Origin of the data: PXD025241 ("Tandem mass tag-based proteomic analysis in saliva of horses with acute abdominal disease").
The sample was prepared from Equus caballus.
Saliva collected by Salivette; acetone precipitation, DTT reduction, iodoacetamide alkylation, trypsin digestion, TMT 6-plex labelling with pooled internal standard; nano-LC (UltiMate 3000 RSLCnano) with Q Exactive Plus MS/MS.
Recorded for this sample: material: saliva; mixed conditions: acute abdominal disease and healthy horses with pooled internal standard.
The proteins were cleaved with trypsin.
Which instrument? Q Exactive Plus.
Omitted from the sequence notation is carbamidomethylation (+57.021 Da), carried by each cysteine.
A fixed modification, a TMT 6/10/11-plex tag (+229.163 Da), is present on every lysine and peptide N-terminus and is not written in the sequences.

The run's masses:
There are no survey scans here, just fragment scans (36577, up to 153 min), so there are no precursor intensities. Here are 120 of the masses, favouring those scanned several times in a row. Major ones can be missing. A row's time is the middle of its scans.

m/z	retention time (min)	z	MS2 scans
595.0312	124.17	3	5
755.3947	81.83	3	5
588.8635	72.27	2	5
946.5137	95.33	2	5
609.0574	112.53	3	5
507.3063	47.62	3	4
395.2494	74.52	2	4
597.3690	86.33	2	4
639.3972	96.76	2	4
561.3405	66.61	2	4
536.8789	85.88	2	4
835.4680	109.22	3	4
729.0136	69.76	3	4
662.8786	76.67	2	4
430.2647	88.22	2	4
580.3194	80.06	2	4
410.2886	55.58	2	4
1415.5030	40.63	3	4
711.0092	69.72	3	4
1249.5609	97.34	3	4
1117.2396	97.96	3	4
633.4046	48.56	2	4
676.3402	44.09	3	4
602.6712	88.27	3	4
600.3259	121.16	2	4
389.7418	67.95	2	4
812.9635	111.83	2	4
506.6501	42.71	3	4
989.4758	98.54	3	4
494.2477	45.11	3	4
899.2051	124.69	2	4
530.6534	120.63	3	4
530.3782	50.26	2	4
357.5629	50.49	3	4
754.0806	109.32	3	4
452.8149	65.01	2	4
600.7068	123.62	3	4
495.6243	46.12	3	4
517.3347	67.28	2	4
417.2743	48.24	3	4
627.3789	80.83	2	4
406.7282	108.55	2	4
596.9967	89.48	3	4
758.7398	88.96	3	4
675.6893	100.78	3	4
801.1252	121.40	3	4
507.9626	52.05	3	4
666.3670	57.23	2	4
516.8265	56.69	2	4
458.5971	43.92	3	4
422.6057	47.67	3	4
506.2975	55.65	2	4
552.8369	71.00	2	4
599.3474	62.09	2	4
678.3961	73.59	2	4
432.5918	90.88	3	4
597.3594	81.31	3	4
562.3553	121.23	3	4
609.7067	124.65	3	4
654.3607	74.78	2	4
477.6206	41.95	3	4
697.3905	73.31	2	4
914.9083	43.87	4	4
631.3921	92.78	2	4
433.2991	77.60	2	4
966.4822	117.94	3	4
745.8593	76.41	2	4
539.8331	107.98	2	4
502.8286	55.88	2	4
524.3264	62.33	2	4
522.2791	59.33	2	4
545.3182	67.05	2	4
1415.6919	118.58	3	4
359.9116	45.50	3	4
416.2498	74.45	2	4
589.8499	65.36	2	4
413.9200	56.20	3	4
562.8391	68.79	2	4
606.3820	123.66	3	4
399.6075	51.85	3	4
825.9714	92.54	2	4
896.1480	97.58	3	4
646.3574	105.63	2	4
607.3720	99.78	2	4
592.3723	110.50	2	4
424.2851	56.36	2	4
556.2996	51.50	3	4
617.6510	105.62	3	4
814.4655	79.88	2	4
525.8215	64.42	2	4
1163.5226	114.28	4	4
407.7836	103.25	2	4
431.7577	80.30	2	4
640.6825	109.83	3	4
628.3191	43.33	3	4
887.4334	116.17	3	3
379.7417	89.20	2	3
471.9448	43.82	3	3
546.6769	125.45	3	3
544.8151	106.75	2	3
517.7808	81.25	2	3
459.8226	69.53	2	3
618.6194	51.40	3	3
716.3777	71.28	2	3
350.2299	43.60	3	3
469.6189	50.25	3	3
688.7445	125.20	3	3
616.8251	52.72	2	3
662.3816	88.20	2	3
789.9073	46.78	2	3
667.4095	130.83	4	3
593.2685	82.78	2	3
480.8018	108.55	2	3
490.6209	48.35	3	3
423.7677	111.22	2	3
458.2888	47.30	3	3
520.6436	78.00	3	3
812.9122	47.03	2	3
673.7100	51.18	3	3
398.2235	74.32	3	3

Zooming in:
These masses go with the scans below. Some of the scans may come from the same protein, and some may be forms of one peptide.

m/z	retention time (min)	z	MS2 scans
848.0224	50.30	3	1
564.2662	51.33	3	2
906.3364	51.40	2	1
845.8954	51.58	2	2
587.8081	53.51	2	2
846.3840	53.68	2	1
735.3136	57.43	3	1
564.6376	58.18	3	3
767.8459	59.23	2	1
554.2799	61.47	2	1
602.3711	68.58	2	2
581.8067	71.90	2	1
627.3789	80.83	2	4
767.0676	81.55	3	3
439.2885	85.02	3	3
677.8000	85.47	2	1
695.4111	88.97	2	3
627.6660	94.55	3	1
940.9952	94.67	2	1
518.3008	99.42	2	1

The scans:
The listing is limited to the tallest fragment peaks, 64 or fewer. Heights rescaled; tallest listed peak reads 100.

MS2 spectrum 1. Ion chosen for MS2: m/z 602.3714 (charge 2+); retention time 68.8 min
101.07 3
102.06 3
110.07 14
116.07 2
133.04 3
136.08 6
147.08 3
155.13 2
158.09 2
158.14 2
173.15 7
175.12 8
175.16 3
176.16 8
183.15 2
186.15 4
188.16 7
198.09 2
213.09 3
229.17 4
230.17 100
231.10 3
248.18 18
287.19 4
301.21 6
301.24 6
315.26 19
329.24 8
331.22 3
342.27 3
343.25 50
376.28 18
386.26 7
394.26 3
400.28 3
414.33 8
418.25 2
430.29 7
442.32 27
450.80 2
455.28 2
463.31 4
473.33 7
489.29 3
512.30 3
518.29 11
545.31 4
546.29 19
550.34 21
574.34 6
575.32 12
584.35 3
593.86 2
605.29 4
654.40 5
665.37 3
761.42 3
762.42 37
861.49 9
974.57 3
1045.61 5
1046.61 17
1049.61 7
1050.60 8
Explained peaks: 376.28 (y(1) +K) | 463.31 (y(2) +S) | 550.34 (y(3) +S) | 665.37 (y(4) +D) | 762.42 (y(5) +P) | 861.49 (y(6) +V) | 343.25 (b(1) +L) | 442.32 (b(2) +V) | 654.40 (b(4) +PD) | 315.26 (a(1)) | 414.33 (a(2)) | 593.86 (prec-NH3(2+)) | 230.17 (tag ion)
Sequence: LVPDSSK (99%)
Source protein: Mucin 5AC, oligomeric mucus/gel-forming (A0A9L0SP35)

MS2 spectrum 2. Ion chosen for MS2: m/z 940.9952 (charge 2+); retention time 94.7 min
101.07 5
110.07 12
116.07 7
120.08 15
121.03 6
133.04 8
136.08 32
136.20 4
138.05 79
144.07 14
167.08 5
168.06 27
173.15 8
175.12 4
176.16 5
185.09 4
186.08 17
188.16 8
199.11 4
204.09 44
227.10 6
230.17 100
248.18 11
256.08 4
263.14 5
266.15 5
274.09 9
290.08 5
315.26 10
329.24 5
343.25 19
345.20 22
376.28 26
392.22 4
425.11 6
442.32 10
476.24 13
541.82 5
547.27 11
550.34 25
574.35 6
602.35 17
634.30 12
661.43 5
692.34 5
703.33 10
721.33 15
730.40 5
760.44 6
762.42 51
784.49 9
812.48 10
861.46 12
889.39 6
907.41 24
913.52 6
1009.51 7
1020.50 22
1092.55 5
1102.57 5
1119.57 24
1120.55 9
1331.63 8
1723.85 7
Compared with scan 1, the neutral mass is about 677.25 Da heavier. Shared peaks include that scan's y(1), y(3) and y(5). Shifted by that mass: that scan's b(1) to 1020.50 (b(7) here), b(2) to 1119.57 (b(8) here), b(4) to 1331.63 (b(10) here).
Explained peaks: 376.28 (y(1) +K) | 550.34 (y(3) +SS) | 762.42 (y(5) +PD) | 345.20 (b(1) +D) | 476.24 (b(2) +M) | 547.27 (b(3) +A) | 634.30 (b(4) +S) | 721.33 (b(5) +S) | 907.41 (b(6) +W) | 1020.50 (b(7) +L) | 1119.57 (b(8) +V) | 1331.63 (b(10) +PD) | 703.33 (b(5)-H2O) | 889.39 (b(6)-H2O) | 230.17 (tag ion)
Sequence: DMASSWLVPDSSK (99%)
Source protein: Mucin 5AC, oligomeric mucus/gel-forming (A0A9L0SP35)

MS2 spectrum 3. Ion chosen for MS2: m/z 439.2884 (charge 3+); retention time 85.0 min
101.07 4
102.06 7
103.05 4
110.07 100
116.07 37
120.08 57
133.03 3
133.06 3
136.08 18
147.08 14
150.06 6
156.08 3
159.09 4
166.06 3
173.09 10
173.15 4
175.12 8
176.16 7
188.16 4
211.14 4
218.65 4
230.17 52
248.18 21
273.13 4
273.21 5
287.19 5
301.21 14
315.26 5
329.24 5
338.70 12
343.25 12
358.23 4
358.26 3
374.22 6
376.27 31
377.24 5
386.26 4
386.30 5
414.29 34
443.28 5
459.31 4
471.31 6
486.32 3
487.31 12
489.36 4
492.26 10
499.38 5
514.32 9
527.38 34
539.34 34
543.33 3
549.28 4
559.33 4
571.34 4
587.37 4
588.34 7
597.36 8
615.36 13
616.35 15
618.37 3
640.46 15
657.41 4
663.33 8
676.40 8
Explained peaks: 376.27 (y(1) +K) | 539.34 (y(2) +Y) | 676.40 (y(3) +H) | 338.70 (y(3)(2+)) | 301.21 (b(1) +A) | 414.29 (b(2) +L) | 527.38 (b(3) +I) | 640.46 (b(4) +I) | 358.26 (y(1)-H2O) | 273.21 (a(1)) | 386.30 (a(2)) | 499.38 (a(3)) | 110.07 (imm H) | 136.08 (imm Y) | 230.17 (tag ion)
Sequence: ALIIHYK (98%)
Source protein: Mucin 5AC, oligomeric mucus/gel-forming (A0A9L0SP35)

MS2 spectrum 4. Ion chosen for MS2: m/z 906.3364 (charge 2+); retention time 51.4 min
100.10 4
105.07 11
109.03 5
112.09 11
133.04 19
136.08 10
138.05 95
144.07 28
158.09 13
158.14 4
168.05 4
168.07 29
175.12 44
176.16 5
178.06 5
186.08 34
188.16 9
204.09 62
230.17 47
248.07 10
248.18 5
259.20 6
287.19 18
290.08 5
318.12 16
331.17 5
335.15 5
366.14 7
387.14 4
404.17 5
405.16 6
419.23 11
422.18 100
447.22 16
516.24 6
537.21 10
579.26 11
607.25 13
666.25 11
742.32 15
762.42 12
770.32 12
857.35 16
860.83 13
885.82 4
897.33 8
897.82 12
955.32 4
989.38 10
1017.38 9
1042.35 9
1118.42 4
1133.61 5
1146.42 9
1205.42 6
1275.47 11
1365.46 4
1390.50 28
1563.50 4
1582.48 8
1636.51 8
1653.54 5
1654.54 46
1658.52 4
Explained peaks: 175.12 (y(1) +R) | 335.15 (y(2) +C) | 422.18 (y(3) +S) | 537.21 (y(4) +D) | 666.25 (y(5) +E) | 955.32 (y(7) +CE) | 1042.35 (y(8) +S) | 1205.42 (y(9) +Y) | 1365.46 (y(10) +C) | 287.19 (b(1) +G) | 447.22 (b(2) +C) | 607.25 (b(3) +C) | 770.32 (b(4) +Y) | 857.35 (b(5) +S) | 1017.38 (b(6) +C) | 1146.42 (b(7) +E) | 1275.47 (b(8) +E) | 1390.50 (b(9) +D) | 158.09 (y(1)-NH3) | 318.12 (y(2)-NH3) | 404.17 (y(3)-H2O) | 405.16 (y(3)-NH3) | 259.20 (a(1)) | 419.23 (a(2)) | 579.26 (a(3)) | 742.32 (a(4)) | 989.38 (a(6)) | 1118.42 (a(7)) | 897.33 (prec-H2O(2+)) | 897.82 (prec-NH3(2+)) | 248.07 (int(SC)) | 290.08 (int(CE)) | 112.09 (imm R-NH3) | 133.04 (imm C(cam)) | 136.08 (imm Y) | 230.17 (tag ion)
Sequence: GCCYSCEEDSCR (99%)
Source protein: Mucin 5AC, oligomeric mucus/gel-forming (A0A9L0SP35)

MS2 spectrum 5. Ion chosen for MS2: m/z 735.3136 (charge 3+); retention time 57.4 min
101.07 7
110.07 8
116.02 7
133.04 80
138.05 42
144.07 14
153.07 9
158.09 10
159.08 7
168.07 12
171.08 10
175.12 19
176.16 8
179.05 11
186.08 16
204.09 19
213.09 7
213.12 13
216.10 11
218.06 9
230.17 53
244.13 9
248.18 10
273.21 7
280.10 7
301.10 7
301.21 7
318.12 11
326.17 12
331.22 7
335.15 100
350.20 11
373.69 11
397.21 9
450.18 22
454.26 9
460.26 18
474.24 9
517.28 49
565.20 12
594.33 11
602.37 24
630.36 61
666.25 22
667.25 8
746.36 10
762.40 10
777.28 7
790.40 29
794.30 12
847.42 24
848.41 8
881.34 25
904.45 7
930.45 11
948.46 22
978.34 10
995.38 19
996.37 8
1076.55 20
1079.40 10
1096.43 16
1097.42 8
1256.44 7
Explained peaks: 175.12 (y(1) +R) | 335.15 (y(2) +C) | 450.18 (y(3) +D) | 565.20 (y(4) +D) | 666.25 (y(5) +T) | 794.30 (y(6) +Q) | 881.34 (y(7) +S) | 995.38 (y(8) +N) | 1096.43 (y(9) +T) | 1256.44 (y(10) +C) | 331.22 (b(1) +T) | 460.26 (b(2) +E) | 517.28 (b(3) +G) | 630.36 (b(4) +L) | 790.40 (b(5) +C) | 847.42 (b(6) +G) | 948.46 (b(7) +T) | 158.09 (y(1)-NH3) | 318.12 (y(2)-NH3) | 777.28 (y(6)-NH3) | 978.34 (y(8)-NH3) | 1079.40 (y(9)-NH3) | 930.45 (b(7)-H2O) | 602.37 (a(4)) | 762.40 (a(5)) | 159.08 (int(GT)) | 216.10 (int(TN)) | 218.06 (int(CG)) | 101.07 (imm Q) | 133.04 (imm C(cam)) | 230.17 (tag ion)
Sequence: TEGLCGTCTNSQTDDCR (99%)
Source protein: Mucin 5AC, oligomeric mucus/gel-forming (A0A9L0SP35)

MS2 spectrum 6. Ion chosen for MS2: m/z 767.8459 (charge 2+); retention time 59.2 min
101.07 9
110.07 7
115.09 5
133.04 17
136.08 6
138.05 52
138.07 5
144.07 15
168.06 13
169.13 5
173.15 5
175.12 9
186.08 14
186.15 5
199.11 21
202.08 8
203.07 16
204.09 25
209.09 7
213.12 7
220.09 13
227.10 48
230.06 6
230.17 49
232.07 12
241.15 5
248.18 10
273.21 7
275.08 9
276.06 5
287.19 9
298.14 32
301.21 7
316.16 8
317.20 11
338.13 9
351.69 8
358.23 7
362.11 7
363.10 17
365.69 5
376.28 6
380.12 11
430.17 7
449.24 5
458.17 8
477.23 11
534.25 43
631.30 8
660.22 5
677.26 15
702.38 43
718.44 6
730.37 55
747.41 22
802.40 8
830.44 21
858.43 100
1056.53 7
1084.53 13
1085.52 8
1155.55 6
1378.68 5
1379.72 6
Explained peaks: 220.09 (y(2) +NS) | 380.12 (y(3) +C) | 677.26 (y(6) +PEA) | 317.20 (b(1) +S) | 477.23 (b(2) +C) | 534.25 (b(3) +G) | 631.30 (b(4) +P) | 730.37 (b(5) +V) | 858.43 (b(6) +Q) | 1084.53 (b(8) +PE) | 1155.55 (b(9) +A) | 202.08 (y(2)-H2O) | 203.07 (y(2)-NH3) | 362.11 (y(3)-H2O) | 363.10 (y(3)-NH3) | 660.22 (y(6)-NH3) | 449.24 (a(2)) | 702.38 (a(5)) | 830.44 (a(6)) | 1056.53 (a(8)) | 298.14 (int(PEA)) | 458.17 (int(PEAC)) | 101.07 (imm Q) | 133.04 (imm C(cam)) | 230.17 (tag ion)
Sequence: SCGPVQPEACNS (99%)
Source protein: Mucin 5AC, oligomeric mucus/gel-forming (A0A9L0SP35)

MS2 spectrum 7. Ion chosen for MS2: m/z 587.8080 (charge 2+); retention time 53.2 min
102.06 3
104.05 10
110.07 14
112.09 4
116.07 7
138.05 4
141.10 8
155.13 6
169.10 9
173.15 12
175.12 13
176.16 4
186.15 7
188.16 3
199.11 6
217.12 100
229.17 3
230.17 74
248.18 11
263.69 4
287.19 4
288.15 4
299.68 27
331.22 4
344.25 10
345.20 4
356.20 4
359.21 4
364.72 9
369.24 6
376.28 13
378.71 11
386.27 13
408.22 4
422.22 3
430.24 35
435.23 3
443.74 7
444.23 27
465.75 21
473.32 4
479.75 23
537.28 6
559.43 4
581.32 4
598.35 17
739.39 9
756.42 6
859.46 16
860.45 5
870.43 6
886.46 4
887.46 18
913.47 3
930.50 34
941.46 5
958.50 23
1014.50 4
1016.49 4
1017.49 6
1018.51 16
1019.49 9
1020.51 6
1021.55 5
Explained peaks: 217.12 (y(2) +PT) | 288.15 (y(3) +A) | 386.27 (b(1) +R) | 598.35 (b(3) +PD) | 756.42 (b(5) +GT) | 378.71 (b(5)(2+)) | 887.46 (b(6) +M) | 444.23 (b(6)(2+)) | 958.50 (b(7) +A) | 479.75 (b(7)(2+)) | 102.06 (y(1)-H2O) | 199.11 (y(2)-H2O) | 581.32 (b(3)-NH3) | 739.39 (b(5)-NH3) | 870.43 (b(6)-NH3) | 435.23 (b(6)-H2O(2+)) | 941.46 (b(7)-NH3) | 859.46 (a(6)) | 930.50 (a(7)) | 104.05 (imm M) | 112.09 (imm R-NH3) | 230.17 (tag ion)
Sequence: RPDGTMAPT (98%)
Source protein: Mucin 5AC, oligomeric mucus/gel-forming (A0A9L0SP35)

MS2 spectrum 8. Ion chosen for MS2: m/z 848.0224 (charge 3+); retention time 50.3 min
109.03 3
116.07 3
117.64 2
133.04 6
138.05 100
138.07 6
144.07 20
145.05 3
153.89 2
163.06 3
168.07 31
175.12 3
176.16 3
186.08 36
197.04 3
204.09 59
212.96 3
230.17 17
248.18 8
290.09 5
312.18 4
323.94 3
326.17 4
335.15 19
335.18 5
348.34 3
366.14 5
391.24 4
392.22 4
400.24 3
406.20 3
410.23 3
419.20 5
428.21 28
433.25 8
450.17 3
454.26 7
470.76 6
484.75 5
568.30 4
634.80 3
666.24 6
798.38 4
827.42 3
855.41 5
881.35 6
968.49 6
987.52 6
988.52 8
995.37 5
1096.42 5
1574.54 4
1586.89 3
Relative to scan 5, this peptide measures about 338.13 Da heavier. Recurring here: that scan's y(1), y(2), y(3), y(5), y(7), y(8) and y(9). Moved by the same mass: that scan's b(2) to 798.38 (b(5) here), b(3) to 855.41 (b(6) here), b(4) to 968.49 (b(7) here).
Explained peaks: 175.12 (y(1) +R) | 335.15 (y(2) +C) | 450.17 (y(3) +D) | 666.24 (y(5) +TD) | 881.35 (y(7) +SQ) | 995.37 (y(8) +N) | 1096.42 (y(9) +T) | 1574.54 (y(13)) | 454.26 (b(2) +SH) | 568.30 (b(3) +N) | 335.18 (b(4)(2+) +T) | 798.38 (b(5) +E) | 855.41 (b(6) +G) | 428.21 (b(6)(2+)) | 968.49 (b(7) +L) | 484.75 (b(7)(2+)) | 326.17 (b(4)-H2O(2+)) | 419.20 (b(6)-H2O(2+)) | 634.80 (b(10)-H2O(2+)) | 827.42 (a(6)) | 133.04 (imm C(cam)) | 230.17 (tag ion)
Sequence: SHNTEGLCGTCTNSQTDDCR (99%)
Source protein: Mucin 5AC, oligomeric mucus/gel-forming (A0A9L0SP35)

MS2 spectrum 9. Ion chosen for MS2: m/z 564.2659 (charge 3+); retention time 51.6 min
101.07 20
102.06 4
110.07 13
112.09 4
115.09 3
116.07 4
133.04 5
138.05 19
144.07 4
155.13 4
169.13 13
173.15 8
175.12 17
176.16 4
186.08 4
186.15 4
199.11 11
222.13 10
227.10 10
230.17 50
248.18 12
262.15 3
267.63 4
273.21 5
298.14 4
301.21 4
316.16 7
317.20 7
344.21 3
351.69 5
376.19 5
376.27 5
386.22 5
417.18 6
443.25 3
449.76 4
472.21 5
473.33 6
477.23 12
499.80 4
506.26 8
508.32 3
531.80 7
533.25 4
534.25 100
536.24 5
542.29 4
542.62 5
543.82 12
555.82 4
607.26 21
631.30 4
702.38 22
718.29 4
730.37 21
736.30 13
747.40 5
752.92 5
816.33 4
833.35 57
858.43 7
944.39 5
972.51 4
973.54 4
Against scan 6, the neutral mass is about 156.10 Da heavier. Shared peaks include scan 6's b(1), b(2), b(3), b(4), b(5) and b(6). Shifted by that mass: scan 6's y(2) to 376.19 (y(3) here), y(6) to 833.35 (y(7) here).
Explained peaks: 175.12 (y(1) +R) | 262.15 (y(2) +S) | 376.19 (y(3) +N) | 607.26 (y(5) +AC) | 736.30 (y(6) +E) | 833.35 (y(7) +P) | 417.18 (y(7)(2+)) | 317.20 (b(1) +S) | 477.23 (b(2) +C) | 534.25 (b(3) +G) | 631.30 (b(4) +P) | 730.37 (b(5) +V) | 858.43 (b(6) +Q) | 718.29 (y(6)-H2O) | 816.33 (y(7)-NH3) | 944.39 (y(8)-NH3) | 472.21 (y(8)-H2O(2+)) | 506.26 (a(3)) | 702.38 (a(5)) | 199.11 (int(PE-CO)) | 227.10 (int(PE)) | 298.14 (int(PEA)) | 101.07 (imm Q) | 102.06 (imm E) | 112.09 (imm R-NH3) | 133.04 (imm C(cam)) | 230.17 (tag ion)
Sequence: SCGPVQPEACNSR (99%)
Source protein: Mucin 5AC, oligomeric mucus/gel-forming (A0A9L0SP35)

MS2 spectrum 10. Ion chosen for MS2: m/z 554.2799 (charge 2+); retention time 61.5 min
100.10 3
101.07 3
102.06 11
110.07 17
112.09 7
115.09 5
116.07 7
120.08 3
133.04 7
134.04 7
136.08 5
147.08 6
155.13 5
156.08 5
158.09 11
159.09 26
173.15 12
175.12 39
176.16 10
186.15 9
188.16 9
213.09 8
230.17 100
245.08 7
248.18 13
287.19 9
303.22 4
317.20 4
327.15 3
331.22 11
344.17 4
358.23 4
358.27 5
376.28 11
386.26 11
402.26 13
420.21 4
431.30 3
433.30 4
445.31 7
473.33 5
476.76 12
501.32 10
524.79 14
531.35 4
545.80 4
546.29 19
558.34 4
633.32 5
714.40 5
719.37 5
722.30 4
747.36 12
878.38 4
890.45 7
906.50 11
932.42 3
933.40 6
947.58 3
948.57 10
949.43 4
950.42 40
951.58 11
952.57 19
Explained peaks: 175.12 (y(1) +R) | 722.30 (y(5)) | 287.19 (b(1) +G) | 386.26 (b(2) +V) | 546.29 (b(3) +C) | 633.32 (b(4) +S) | 747.36 (b(5) +N) | 158.09 (y(1)-NH3) | 344.17 (y(2)-NH3) | 358.27 (a(2)) | 719.37 (a(5)) | 112.09 (imm R-NH3) | 133.04 (imm C(cam)) | 159.09 (imm W) | 230.17 (tag ion)
Sequence: GVCSNWR (99%)
Source protein: Mucin 5AC, oligomeric mucus/gel-forming (A0A9L0SP35)

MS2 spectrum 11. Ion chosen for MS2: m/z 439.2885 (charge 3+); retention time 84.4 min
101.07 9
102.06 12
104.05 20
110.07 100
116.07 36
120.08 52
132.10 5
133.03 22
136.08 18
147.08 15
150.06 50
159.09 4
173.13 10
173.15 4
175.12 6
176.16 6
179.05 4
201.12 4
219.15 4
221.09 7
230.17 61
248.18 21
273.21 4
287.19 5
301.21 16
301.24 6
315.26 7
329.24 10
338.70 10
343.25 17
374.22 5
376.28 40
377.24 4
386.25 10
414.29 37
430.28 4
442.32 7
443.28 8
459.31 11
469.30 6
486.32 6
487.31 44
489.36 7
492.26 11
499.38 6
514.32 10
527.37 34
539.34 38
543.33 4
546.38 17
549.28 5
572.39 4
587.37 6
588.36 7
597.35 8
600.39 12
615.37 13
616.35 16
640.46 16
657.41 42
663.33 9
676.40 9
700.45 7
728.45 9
The same precursor as scan 3. Shared peaks include that scan's b(1), b(2), b(3), b(4), y(1), y(2), y(3) and y(3)(2+).
Explained peaks: 376.28 (y(1) +K) | 539.34 (y(2) +Y) | 676.40 (y(3) +H) | 338.70 (y(3)(2+)) | 301.21 (b(1) +A) | 414.29 (b(2) +L) | 527.37 (b(3) +I) | 640.46 (b(4) +I) | 443.28 (y(5)-NH3(2+)) | 273.21 (a(1)) | 499.38 (a(3)) | 110.07 (imm H) | 136.08 (imm Y) | 230.17 (tag ion)
Sequence: ALIIHYK (98%)
Source protein: Mucin 5AC, oligomeric mucus/gel-forming (A0A9L0SP35)

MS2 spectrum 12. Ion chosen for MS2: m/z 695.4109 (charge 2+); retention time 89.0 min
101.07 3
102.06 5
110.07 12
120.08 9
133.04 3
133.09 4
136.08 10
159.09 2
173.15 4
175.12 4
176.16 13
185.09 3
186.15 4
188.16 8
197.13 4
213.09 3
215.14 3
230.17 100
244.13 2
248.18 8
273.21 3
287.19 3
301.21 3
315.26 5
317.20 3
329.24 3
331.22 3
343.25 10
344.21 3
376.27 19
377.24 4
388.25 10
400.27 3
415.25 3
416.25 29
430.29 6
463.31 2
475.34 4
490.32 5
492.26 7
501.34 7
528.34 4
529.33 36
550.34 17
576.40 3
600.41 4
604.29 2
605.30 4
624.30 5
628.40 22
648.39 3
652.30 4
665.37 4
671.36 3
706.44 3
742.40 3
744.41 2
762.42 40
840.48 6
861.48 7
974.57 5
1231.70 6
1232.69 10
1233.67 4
Compared with scan 1, this peptide measures about 186.08 Da heavier. Shared peaks include that scan's y(1), y(2), y(3), y(4), y(5) and y(6). Shifted by that mass: that scan's b(1) to 529.33 (b(2) here), b(2) to 628.40 (b(3) here), b(4) to 840.48 (b(5) here).
Explained peaks: 376.27 (y(1) +K) | 463.31 (y(2) +S) | 550.34 (y(3) +S) | 665.37 (y(4) +D) | 762.42 (y(5) +P) | 861.48 (y(6) +V) | 974.57 (y(7) +L) | 416.25 (b(1) +W) | 529.33 (b(2) +L) | 628.40 (b(3) +V) | 840.48 (b(5) +PD) | 744.41 (y(5)-H2O) | 388.25 (a(1)) | 501.34 (a(2)) | 600.41 (a(3)) | 159.09 (imm W) | 230.17 (tag ion)
Sequence: WLVPDSSK (99%)
Source protein: Mucin 5AC, oligomeric mucus/gel-forming (A0A9L0SP35)

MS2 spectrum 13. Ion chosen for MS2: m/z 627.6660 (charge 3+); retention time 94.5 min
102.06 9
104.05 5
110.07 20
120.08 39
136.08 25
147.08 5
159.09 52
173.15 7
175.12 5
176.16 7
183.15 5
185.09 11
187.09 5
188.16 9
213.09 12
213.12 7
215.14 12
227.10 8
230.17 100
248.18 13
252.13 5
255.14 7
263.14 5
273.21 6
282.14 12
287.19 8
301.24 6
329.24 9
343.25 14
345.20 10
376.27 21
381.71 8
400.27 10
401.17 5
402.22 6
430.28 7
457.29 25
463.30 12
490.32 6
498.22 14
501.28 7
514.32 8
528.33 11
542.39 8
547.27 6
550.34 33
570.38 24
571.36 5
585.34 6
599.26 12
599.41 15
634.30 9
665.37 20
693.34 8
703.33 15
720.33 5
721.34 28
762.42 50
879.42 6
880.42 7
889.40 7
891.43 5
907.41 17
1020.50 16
Same neutral mass as scan 2, at another charge and at about the same time. The peaks in common include that scan's b(3), b(4), b(5), b(6), b(7), y(1), y(3) and y(5).
Explained peaks: 376.27 (y(1) +K) | 463.30 (y(2) +S) | 550.34 (y(3) +S) | 665.37 (y(4) +D) | 762.42 (y(5) +P) | 381.71 (y(5)(2+)) | 345.20 (b(1) +D) | 547.27 (b(3) +MA) | 634.30 (b(4) +S) | 721.34 (b(5) +S) | 907.41 (b(6) +W) | 1020.50 (b(7) +L) | 703.33 (b(5)-H2O) | 889.40 (b(6)-H2O) | 879.42 (a(6)) | 104.05 (imm M) | 159.09 (imm W) | 230.17 (tag ion)
Sequence: DMASSWLVPDSSK (99%)
Source protein: Mucin 5AC, oligomeric mucus/gel-forming (A0A9L0SP35)

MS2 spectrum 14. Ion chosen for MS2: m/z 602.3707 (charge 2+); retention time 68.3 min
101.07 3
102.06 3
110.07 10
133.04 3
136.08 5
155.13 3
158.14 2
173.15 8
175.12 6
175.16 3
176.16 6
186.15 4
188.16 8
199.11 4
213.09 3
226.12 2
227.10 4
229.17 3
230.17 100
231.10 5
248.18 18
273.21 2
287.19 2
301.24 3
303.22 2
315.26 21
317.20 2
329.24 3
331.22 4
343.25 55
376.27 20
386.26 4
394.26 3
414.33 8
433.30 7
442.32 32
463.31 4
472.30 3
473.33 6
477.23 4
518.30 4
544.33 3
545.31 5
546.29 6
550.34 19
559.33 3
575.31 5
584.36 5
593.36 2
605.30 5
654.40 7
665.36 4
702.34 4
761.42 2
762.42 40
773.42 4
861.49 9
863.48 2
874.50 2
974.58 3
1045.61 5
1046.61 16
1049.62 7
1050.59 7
The same precursor as scan 1. Recurring here: that scan's b(2), b(4), y(1), y(2), y(3), y(4), y(5) and y(6).
Explained peaks: 376.27 (y(1) +K) | 463.31 (y(2) +S) | 550.34 (y(3) +S) | 665.36 (y(4) +D) | 762.42 (y(5) +P) | 861.49 (y(6) +V) | 343.25 (b(1) +L) | 442.32 (b(2) +V) | 654.40 (b(4) +PD) | 315.26 (a(1)) | 414.33 (a(2)) | 593.36 (prec-H2O(2+)) | 230.17 (tag ion)
Sequence: LVPDSSK (99%)
Source protein: Mucin 5AC, oligomeric mucus/gel-forming (A0A9L0SP35)

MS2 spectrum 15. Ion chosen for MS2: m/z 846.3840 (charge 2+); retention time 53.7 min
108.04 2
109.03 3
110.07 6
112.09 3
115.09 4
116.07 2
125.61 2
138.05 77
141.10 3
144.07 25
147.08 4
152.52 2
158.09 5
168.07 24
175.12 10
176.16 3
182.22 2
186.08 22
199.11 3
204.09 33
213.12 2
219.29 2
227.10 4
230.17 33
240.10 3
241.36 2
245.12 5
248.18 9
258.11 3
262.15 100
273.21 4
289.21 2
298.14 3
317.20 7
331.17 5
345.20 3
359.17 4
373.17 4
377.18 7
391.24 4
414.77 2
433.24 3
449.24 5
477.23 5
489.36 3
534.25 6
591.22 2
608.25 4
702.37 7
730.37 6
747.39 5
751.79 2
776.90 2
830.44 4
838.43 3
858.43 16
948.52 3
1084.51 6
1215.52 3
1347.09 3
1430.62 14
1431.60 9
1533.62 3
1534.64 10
Against scan 9, this peptide measures about 0.98 Da heavier. Recurring here: scan 9's b(1), b(2), b(3), b(5), b(6), y(1) and y(2). Moved by the same mass: that scan's y(3) to 377.18, y(5) to 608.25.
Explained peaks: 175.12 (y(1) +R) | 262.15 (y(2) +S) | 377.18 (y(3) +N[Deamidated]) | 608.25 (y(5) +AC) | 317.20 (b(1) +S) | 477.23 (b(2) +C) | 534.25 (b(3) +G) | 730.37 (b(5) +PV) | 858.43 (b(6) +Q) | 1430.62 (b(11)) | 158.09 (y(1)-NH3) | 245.12 (y(2)-NH3) | 359.17 (y(3)-H2O) | 591.22 (y(5)-NH3) | 289.21 (a(1)) | 449.24 (a(2)) | 702.37 (a(5)) | 830.44 (a(6)) | 298.14 (int(PEA)) | 112.09 (imm R-NH3) | 230.17 (tag ion)
Sequence: SCGPVQPEACN[Deamidated]SR (99%)
Source protein: Mucin 5AC, oligomeric mucus/gel-forming (A0A9L0SP35)

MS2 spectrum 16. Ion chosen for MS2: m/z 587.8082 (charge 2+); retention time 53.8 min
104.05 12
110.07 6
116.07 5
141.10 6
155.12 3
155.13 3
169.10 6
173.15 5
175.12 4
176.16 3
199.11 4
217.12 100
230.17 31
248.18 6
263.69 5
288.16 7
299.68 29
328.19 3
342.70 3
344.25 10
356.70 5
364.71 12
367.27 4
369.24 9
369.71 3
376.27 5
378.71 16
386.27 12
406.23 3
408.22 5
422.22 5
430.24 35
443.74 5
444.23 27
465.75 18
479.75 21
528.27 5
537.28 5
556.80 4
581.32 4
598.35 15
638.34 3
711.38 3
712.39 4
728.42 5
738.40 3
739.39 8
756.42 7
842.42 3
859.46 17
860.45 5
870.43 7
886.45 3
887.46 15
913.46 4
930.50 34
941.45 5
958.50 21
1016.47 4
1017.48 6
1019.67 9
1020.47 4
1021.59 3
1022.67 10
Same precursor as scan 7. Shared peaks include that scan's b(5), b(5)(2+), b(6), b(6)(2+), b(7), b(7)(2+), y(2) and y(3).
Explained peaks: 217.12 (y(2) +PT) | 288.16 (y(3) +A) | 386.27 (b(1) +R) | 598.35 (b(3) +PD) | 328.19 (b(4)(2+) +G) | 756.42 (b(5) +T) | 378.71 (b(5)(2+)) | 887.46 (b(6) +M) | 444.23 (b(6)(2+)) | 958.50 (b(7) +A) | 479.75 (b(7)(2+)) | 528.27 (b(8)(2+) +P) | 199.11 (y(2)-H2O) | 581.32 (b(3)-NH3) | 638.34 (b(4)-NH3) | 739.39 (b(5)-NH3) | 369.71 (b(5)-H2O(2+)) | 870.43 (b(6)-NH3) | 859.46 (a(6)) | 930.50 (a(7)) | 141.10 (int(AP-CO)) | 169.10 (int(AP)) | 104.05 (imm M) | 230.17 (tag ion)
Sequence: RPDGTMAPT (99%)
Source protein: Mucin 5AC, oligomeric mucus/gel-forming (A0A9L0SP35)

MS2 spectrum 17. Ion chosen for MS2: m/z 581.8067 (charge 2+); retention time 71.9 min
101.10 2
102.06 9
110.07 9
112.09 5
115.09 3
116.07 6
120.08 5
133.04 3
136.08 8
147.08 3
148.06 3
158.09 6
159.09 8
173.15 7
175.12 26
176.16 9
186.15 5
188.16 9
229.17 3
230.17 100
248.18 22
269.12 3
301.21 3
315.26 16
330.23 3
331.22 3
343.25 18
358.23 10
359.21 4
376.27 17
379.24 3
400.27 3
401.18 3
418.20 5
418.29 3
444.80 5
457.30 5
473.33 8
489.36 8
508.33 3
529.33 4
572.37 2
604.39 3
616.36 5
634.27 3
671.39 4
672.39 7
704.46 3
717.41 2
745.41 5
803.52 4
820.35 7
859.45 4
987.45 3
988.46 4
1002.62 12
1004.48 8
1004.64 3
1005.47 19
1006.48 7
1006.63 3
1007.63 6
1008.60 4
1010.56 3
Explained peaks: 175.12 (y(1) +R) | 418.20 (y(3) +NE) | 634.27 (y(5) +SE) | 820.35 (y(6) +W) | 343.25 (b(1) +L) | 529.33 (b(2) +W) | 616.36 (b(3) +S) | 745.41 (b(4) +E) | 859.45 (b(5) +N) | 158.09 (y(1)-NH3) | 401.18 (y(3)-NH3) | 315.26 (a(1)) | 717.41 (a(4)) | 102.06 (imm E) | 112.09 (imm R-NH3) | 159.09 (imm W) | 230.17 (tag ion)
Sequence: LWSENER (99%)
Source protein: Mucin 5AC, oligomeric mucus/gel-forming (A0A9L0SP35)

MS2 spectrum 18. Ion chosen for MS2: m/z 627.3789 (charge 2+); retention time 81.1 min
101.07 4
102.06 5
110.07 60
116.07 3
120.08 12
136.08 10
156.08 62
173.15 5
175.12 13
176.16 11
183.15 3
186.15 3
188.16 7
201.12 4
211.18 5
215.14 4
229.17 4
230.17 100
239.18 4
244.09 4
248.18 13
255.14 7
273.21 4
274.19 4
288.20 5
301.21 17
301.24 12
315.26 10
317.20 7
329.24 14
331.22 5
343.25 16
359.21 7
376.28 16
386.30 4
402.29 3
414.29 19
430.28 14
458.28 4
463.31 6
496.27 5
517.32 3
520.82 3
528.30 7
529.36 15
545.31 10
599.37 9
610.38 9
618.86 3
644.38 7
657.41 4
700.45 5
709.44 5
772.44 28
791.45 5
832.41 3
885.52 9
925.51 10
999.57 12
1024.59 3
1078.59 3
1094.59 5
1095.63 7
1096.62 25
Explained peaks: 376.28 (y(1) +K) | 463.31 (y(2) +S) | 610.38 (y(3) +F) | 709.44 (y(4) +V) | 925.51 (y(6) +SE) | 329.24 (b(1) +V) | 545.31 (b(3) +SE) | 644.38 (b(4) +V) | 791.45 (b(5) +F) | 301.24 (a(1)) | 517.32 (a(3)) | 618.86 (prec-NH3(2+)) | 102.06 (imm E) | 120.08 (imm F) | 230.17 (tag ion)
Sequence: VSEVFSK (55%)
Source protein: Mucin 5AC, oligomeric mucus/gel-forming (A0A9L0SP35), if the peptide is right

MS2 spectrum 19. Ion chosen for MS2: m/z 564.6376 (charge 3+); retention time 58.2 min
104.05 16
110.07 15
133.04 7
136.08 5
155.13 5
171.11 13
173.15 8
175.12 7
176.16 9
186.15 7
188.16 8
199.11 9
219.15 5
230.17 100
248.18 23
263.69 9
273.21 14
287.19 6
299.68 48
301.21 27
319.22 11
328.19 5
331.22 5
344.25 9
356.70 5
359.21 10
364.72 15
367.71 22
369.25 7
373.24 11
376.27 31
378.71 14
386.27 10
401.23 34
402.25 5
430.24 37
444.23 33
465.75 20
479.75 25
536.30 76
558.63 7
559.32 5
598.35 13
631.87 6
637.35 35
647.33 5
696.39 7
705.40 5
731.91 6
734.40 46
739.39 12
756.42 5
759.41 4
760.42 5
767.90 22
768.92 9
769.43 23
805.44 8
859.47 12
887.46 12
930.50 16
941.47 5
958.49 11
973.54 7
Relative to scan 16, this peptide measures about 517.29 Da heavier. Shared peaks include scan 16's b(3), b(4)(2+), b(5), b(5)(2+), b(6), b(6)(2+), b(7) and b(7)(2+). Shifted by that mass: that scan's y(2) to 734.40 (y(4) here), y(3) to 805.44 (y(5) here).
Explained peaks: 376.27 (y(1) +K) | 536.30 (y(2) +C) | 637.35 (y(3) +T) | 734.40 (y(4) +P) | 367.71 (y(4)(2+)) | 805.44 (y(5) +A) | 386.27 (b(1) +R) | 598.35 (b(3) +PD) | 299.68 (b(3)(2+)) | 328.19 (b(4)(2+) +G) | 756.42 (b(5) +T) | 378.71 (b(5)(2+)) | 887.46 (b(6) +M) | 444.23 (b(6)(2+)) | 958.49 (b(7) +A) | 479.75 (b(7)(2+)) | 739.39 (b(5)-NH3) | 941.47 (b(7)-NH3) | 859.47 (a(6)) | 930.50 (a(7)) | 558.63 (prec-H2O(3+)) | 171.11 (int(PT-CO)) | 199.11 (int(PT)) | 104.05 (imm M) | 133.04 (imm C(cam)) | 230.17 (tag ion)
Sequence: RPDGTMAPTCK (99%)
Source protein: Mucin 5AC, oligomeric mucus/gel-forming (A0A9L0SP35)

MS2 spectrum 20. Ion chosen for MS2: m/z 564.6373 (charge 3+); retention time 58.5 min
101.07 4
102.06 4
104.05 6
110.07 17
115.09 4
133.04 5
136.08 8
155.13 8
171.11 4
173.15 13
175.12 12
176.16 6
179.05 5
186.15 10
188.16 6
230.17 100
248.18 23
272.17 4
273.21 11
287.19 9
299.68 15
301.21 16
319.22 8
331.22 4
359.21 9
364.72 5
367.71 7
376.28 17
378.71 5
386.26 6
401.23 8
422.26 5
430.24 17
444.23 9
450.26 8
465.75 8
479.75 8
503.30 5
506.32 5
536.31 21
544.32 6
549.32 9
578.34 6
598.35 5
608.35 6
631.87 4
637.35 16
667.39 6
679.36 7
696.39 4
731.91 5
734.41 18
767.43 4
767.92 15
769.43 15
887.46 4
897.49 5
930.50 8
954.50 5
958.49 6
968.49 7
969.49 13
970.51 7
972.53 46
The same precursor as scan 19 and at about the same time. Recurring here: that scan's b(6)(2+), b(7), b(7)(2+), y(1), y(2), y(3), y(4) and y(4)(2+).
Explained peaks: 376.28 (y(1) +K) | 536.31 (y(2) +C) | 637.35 (y(3) +T) | 734.41 (y(4) +P) | 367.71 (y(4)(2+)) | 598.35 (b(3) +RPD) | 299.68 (b(3)(2+)) | 378.71 (b(5)(2+) +GT) | 887.46 (b(6) +M) | 444.23 (b(6)(2+)) | 958.49 (b(7) +A) | 479.75 (b(7)(2+)) | 930.50 (a(7)) | 104.05 (imm M) | 133.04 (imm C(cam)) | 230.17 (tag ion)
Sequence: RPDGTMAPTCK (99%)
Source protein: Mucin 5AC, oligomeric mucus/gel-forming (A0A9L0SP35)

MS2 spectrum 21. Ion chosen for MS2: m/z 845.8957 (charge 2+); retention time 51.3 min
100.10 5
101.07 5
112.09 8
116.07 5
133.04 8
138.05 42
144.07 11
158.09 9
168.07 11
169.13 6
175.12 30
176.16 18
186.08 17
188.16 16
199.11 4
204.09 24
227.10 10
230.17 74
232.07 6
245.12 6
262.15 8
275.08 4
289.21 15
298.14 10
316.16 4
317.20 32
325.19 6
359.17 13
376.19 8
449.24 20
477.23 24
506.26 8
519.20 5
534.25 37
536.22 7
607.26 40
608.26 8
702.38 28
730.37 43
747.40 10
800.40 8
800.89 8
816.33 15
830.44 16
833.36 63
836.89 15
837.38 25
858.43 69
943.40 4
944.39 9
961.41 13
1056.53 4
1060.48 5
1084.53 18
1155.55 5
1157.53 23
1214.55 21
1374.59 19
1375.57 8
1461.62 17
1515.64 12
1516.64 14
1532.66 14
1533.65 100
The same neutral mass as scan 9, in a different charge state and at about the same time. Recurring here: that scan's b(3), b(5), b(6), y(1), y(2), y(3), y(5) and y(7).
Explained peaks: 175.12 (y(1) +R) | 262.15 (y(2) +S) | 376.19 (y(3) +N) | 536.22 (y(4) +C) | 607.26 (y(5) +A) | 833.36 (y(7) +PE) | 961.41 (y(8) +Q) | 1060.48 (y(9) +V) | 1157.53 (y(10) +P) | 1214.55 (y(11) +G) | 1374.59 (y(12) +C) | 317.20 (b(1) +S) | 477.23 (b(2) +C) | 534.25 (b(3) +G) | 730.37 (b(5) +PV) | 858.43 (b(6) +Q) | 1084.53 (b(8) +PE) | 1155.55 (b(9) +A) | 158.09 (y(1)-NH3) | 245.12 (y(2)-NH3) | 359.17 (y(3)-NH3) | 519.20 (y(4)-NH3) | 816.33 (y(7)-NH3) | 943.40 (y(8)-H2O) | 944.39 (y(8)-NH3) | 289.21 (a(1)) | 449.24 (a(2)) | 506.26 (a(3)) | 702.38 (a(5)) | 830.44 (a(6)) | 1056.53 (a(8)) | 836.89 (prec-H2O(2+)) | 837.38 (prec-NH3(2+)) | 199.11 (int(PE-CO)) | 227.10 (int(PE)) | 232.07 (int(AC)) | 275.08 (int(CN)) | 298.14 (int(PEA)) | 325.19 (int(PVQ)) | 101.07 (imm Q) | 112.09 (imm R-NH3) | 133.04 (imm C(cam)) | 230.17 (tag ion)
Sequence: SCGPVQPEACNSR (99%)
Source protein: Mucin 5AC, oligomeric mucus/gel-forming (A0A9L0SP35)

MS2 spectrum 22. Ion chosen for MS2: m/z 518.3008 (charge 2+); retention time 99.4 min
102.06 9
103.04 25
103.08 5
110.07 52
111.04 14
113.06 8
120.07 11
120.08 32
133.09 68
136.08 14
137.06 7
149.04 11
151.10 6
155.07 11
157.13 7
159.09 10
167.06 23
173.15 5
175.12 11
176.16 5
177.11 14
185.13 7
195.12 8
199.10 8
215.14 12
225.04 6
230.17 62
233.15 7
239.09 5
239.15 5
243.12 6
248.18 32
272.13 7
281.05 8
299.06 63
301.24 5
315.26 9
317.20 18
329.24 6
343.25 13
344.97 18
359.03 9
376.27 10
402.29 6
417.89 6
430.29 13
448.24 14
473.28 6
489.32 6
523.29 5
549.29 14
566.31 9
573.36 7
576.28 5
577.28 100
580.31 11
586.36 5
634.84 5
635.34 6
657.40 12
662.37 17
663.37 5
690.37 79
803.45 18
Explained peaks: 120.07 (y(1) +T) | 233.15 (y(2) +L) | 317.20 (b(1) +S) | 448.24 (b(2) +M) | 577.28 (b(3) +E) | 690.37 (b(4) +I) | 803.45 (b(5) +I) | 102.06 (y(1)-H2O) | 215.14 (y(2)-H2O) | 549.29 (a(3)) | 662.37 (a(4)) | 230.17 (tag ion)
Sequence: SMEIILT (98%)
Source protein: Mucin 5AC, oligomeric mucus/gel-forming (A0A9L0SP35)

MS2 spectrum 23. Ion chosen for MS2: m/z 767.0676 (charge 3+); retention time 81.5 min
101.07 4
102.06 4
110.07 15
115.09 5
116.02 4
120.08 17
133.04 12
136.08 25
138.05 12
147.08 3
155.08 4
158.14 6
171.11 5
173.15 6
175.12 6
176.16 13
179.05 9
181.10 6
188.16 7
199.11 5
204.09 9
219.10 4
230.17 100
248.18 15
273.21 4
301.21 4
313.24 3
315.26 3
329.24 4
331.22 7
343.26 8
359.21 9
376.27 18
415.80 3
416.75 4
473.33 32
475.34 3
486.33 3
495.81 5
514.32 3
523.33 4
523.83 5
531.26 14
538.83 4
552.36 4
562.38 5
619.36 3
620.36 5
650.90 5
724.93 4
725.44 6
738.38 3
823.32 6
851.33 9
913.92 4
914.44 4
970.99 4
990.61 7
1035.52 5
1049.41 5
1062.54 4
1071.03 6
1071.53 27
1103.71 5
Explained peaks: 376.27 (y(1) +K) | 473.33 (y(2) +P) | 415.80 (y(3)(2+) +K) | 990.61 (y(4) +C) | 495.81 (y(4)(2+)) | 1103.71 (y(5) +L) | 552.36 (y(5)(2+)) | 724.93 (y(8)(2+) +PTF) | 970.99 (y(12)(2+)) | 359.21 (b(1) +E) | 531.26 (b(3) +GD) | 851.33 (b(5) +CC) | 1049.41 (b(7) +PT) | 913.92 (b(11)(2+)) | 331.22 (a(1)) | 823.32 (a(5)) | 102.06 (imm E) | 120.08 (imm F) | 133.04 (imm C(cam)) | 230.17 (tag ion) | 725.44 (y(8)(2+)+i)
Sequence: EGDCCPTFLCKPK (99%)
Source protein: Mucin 5AC, oligomeric mucus/gel-forming (A0A9L0SP35)

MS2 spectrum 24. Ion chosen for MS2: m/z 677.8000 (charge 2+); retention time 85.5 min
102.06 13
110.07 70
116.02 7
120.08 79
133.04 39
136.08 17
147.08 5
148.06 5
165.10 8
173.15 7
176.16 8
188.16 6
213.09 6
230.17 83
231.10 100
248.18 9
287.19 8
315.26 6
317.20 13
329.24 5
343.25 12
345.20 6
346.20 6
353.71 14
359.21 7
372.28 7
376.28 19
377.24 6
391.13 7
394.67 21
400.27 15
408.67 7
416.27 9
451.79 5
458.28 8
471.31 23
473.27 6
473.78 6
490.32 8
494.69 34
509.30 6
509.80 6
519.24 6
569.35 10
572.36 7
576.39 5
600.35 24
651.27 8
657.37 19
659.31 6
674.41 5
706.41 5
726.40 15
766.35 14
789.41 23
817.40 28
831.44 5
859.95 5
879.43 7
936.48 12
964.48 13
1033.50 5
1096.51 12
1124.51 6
Explained peaks: 231.10 (y(2) +PD) | 391.13 (y(3) +C) | 287.19 (b(1) +G) | 400.27 (b(2) +L) | 471.31 (b(3) +A) | 600.35 (b(4) +E) | 657.37 (b(5) +G) | 817.40 (b(6) +C) | 964.48 (b(7) +F) | 1124.51 (b(8) +C) | 213.09 (y(2)-H2O) | 372.28 (a(2)) | 789.41 (a(6)) | 936.48 (a(7)) | 1096.51 (a(8)) | 102.06 (imm E) | 120.08 (imm F) | 133.04 (imm C(cam)) | 230.17 (tag ion)
Sequence: GLAEGCFCPD (99%)
Source protein: Mucin 5AC, oligomeric mucus/gel-forming (A0A9L0SP35)

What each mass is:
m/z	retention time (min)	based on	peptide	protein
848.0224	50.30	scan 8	SHNTEGLCGTCTNSQTDDCR	Mucin 5AC, oligomeric mucus/gel-forming (A0A9L0SP35)
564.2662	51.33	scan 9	SCGPVQPEACNSR	Mucin 5AC, oligomeric mucus/gel-forming (A0A9L0SP35)
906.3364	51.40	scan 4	GCCYSCEEDSCR	Mucin 5AC, oligomeric mucus/gel-forming (A0A9L0SP35)
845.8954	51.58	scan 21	SCGPVQPEACNSR	Mucin 5AC, oligomeric mucus/gel-forming (A0A9L0SP35)
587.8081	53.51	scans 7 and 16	RPDGTMAPT	Mucin 5AC, oligomeric mucus/gel-forming (A0A9L0SP35)
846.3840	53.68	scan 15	SCGPVQPEACN[Deamidated]SR	Mucin 5AC, oligomeric mucus/gel-forming (A0A9L0SP35)
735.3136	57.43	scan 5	TEGLCGTCTNSQTDDCR	Mucin 5AC, oligomeric mucus/gel-forming (A0A9L0SP35)
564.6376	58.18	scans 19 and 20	RPDGTMAPTCK	Mucin 5AC, oligomeric mucus/gel-forming (A0A9L0SP35)
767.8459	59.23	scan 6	SCGPVQPEACNS	Mucin 5AC, oligomeric mucus/gel-forming (A0A9L0SP35)
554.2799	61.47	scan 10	GVCSNWR	Mucin 5AC, oligomeric mucus/gel-forming (A0A9L0SP35)
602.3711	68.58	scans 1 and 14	LVPDSSK	Mucin 5AC, oligomeric mucus/gel-forming (A0A9L0SP35)
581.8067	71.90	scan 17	LWSENER	Mucin 5AC, oligomeric mucus/gel-forming (A0A9L0SP35)
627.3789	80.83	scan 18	VSEVFSK (uncertain)	Mucin 5AC, oligomeric mucus/gel-forming (A0A9L0SP35), if the peptide is right
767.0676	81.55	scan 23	EGDCCPTFLCKPK	Mucin 5AC, oligomeric mucus/gel-forming (A0A9L0SP35)
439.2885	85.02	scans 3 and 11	ALIIHYK	Mucin 5AC, oligomeric mucus/gel-forming (A0A9L0SP35)
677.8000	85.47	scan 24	GLAEGCFCPD	Mucin 5AC, oligomeric mucus/gel-forming (A0A9L0SP35)
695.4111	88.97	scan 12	WLVPDSSK	Mucin 5AC, oligomeric mucus/gel-forming (A0A9L0SP35)
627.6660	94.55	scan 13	DMASSWLVPDSSK	Mucin 5AC, oligomeric mucus/gel-forming (A0A9L0SP35)
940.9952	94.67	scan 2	DMASSWLVPDSSK	Mucin 5AC, oligomeric mucus/gel-forming (A0A9L0SP35)
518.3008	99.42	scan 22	SMEIILT	Mucin 5AC, oligomeric mucus/gel-forming (A0A9L0SP35)

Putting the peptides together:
- Scans 1, 2, 3, 4, 5, 6, 7, 8, 9, 10, 11, 12, 13, 14, 15, 16, 17, 19, 20, 21, 22, 23 and 24: 16 peptides of Mucin 5AC, oligomeric mucus/gel-forming (A0A9L0SP35). These scans cover residues 819-825, 894-907, 974-1017, 1100-1106, 1125-1137, 1145-1154, 1267-1279 and 1405-1416 of its 1516 residues. Scan 18 may belong here too.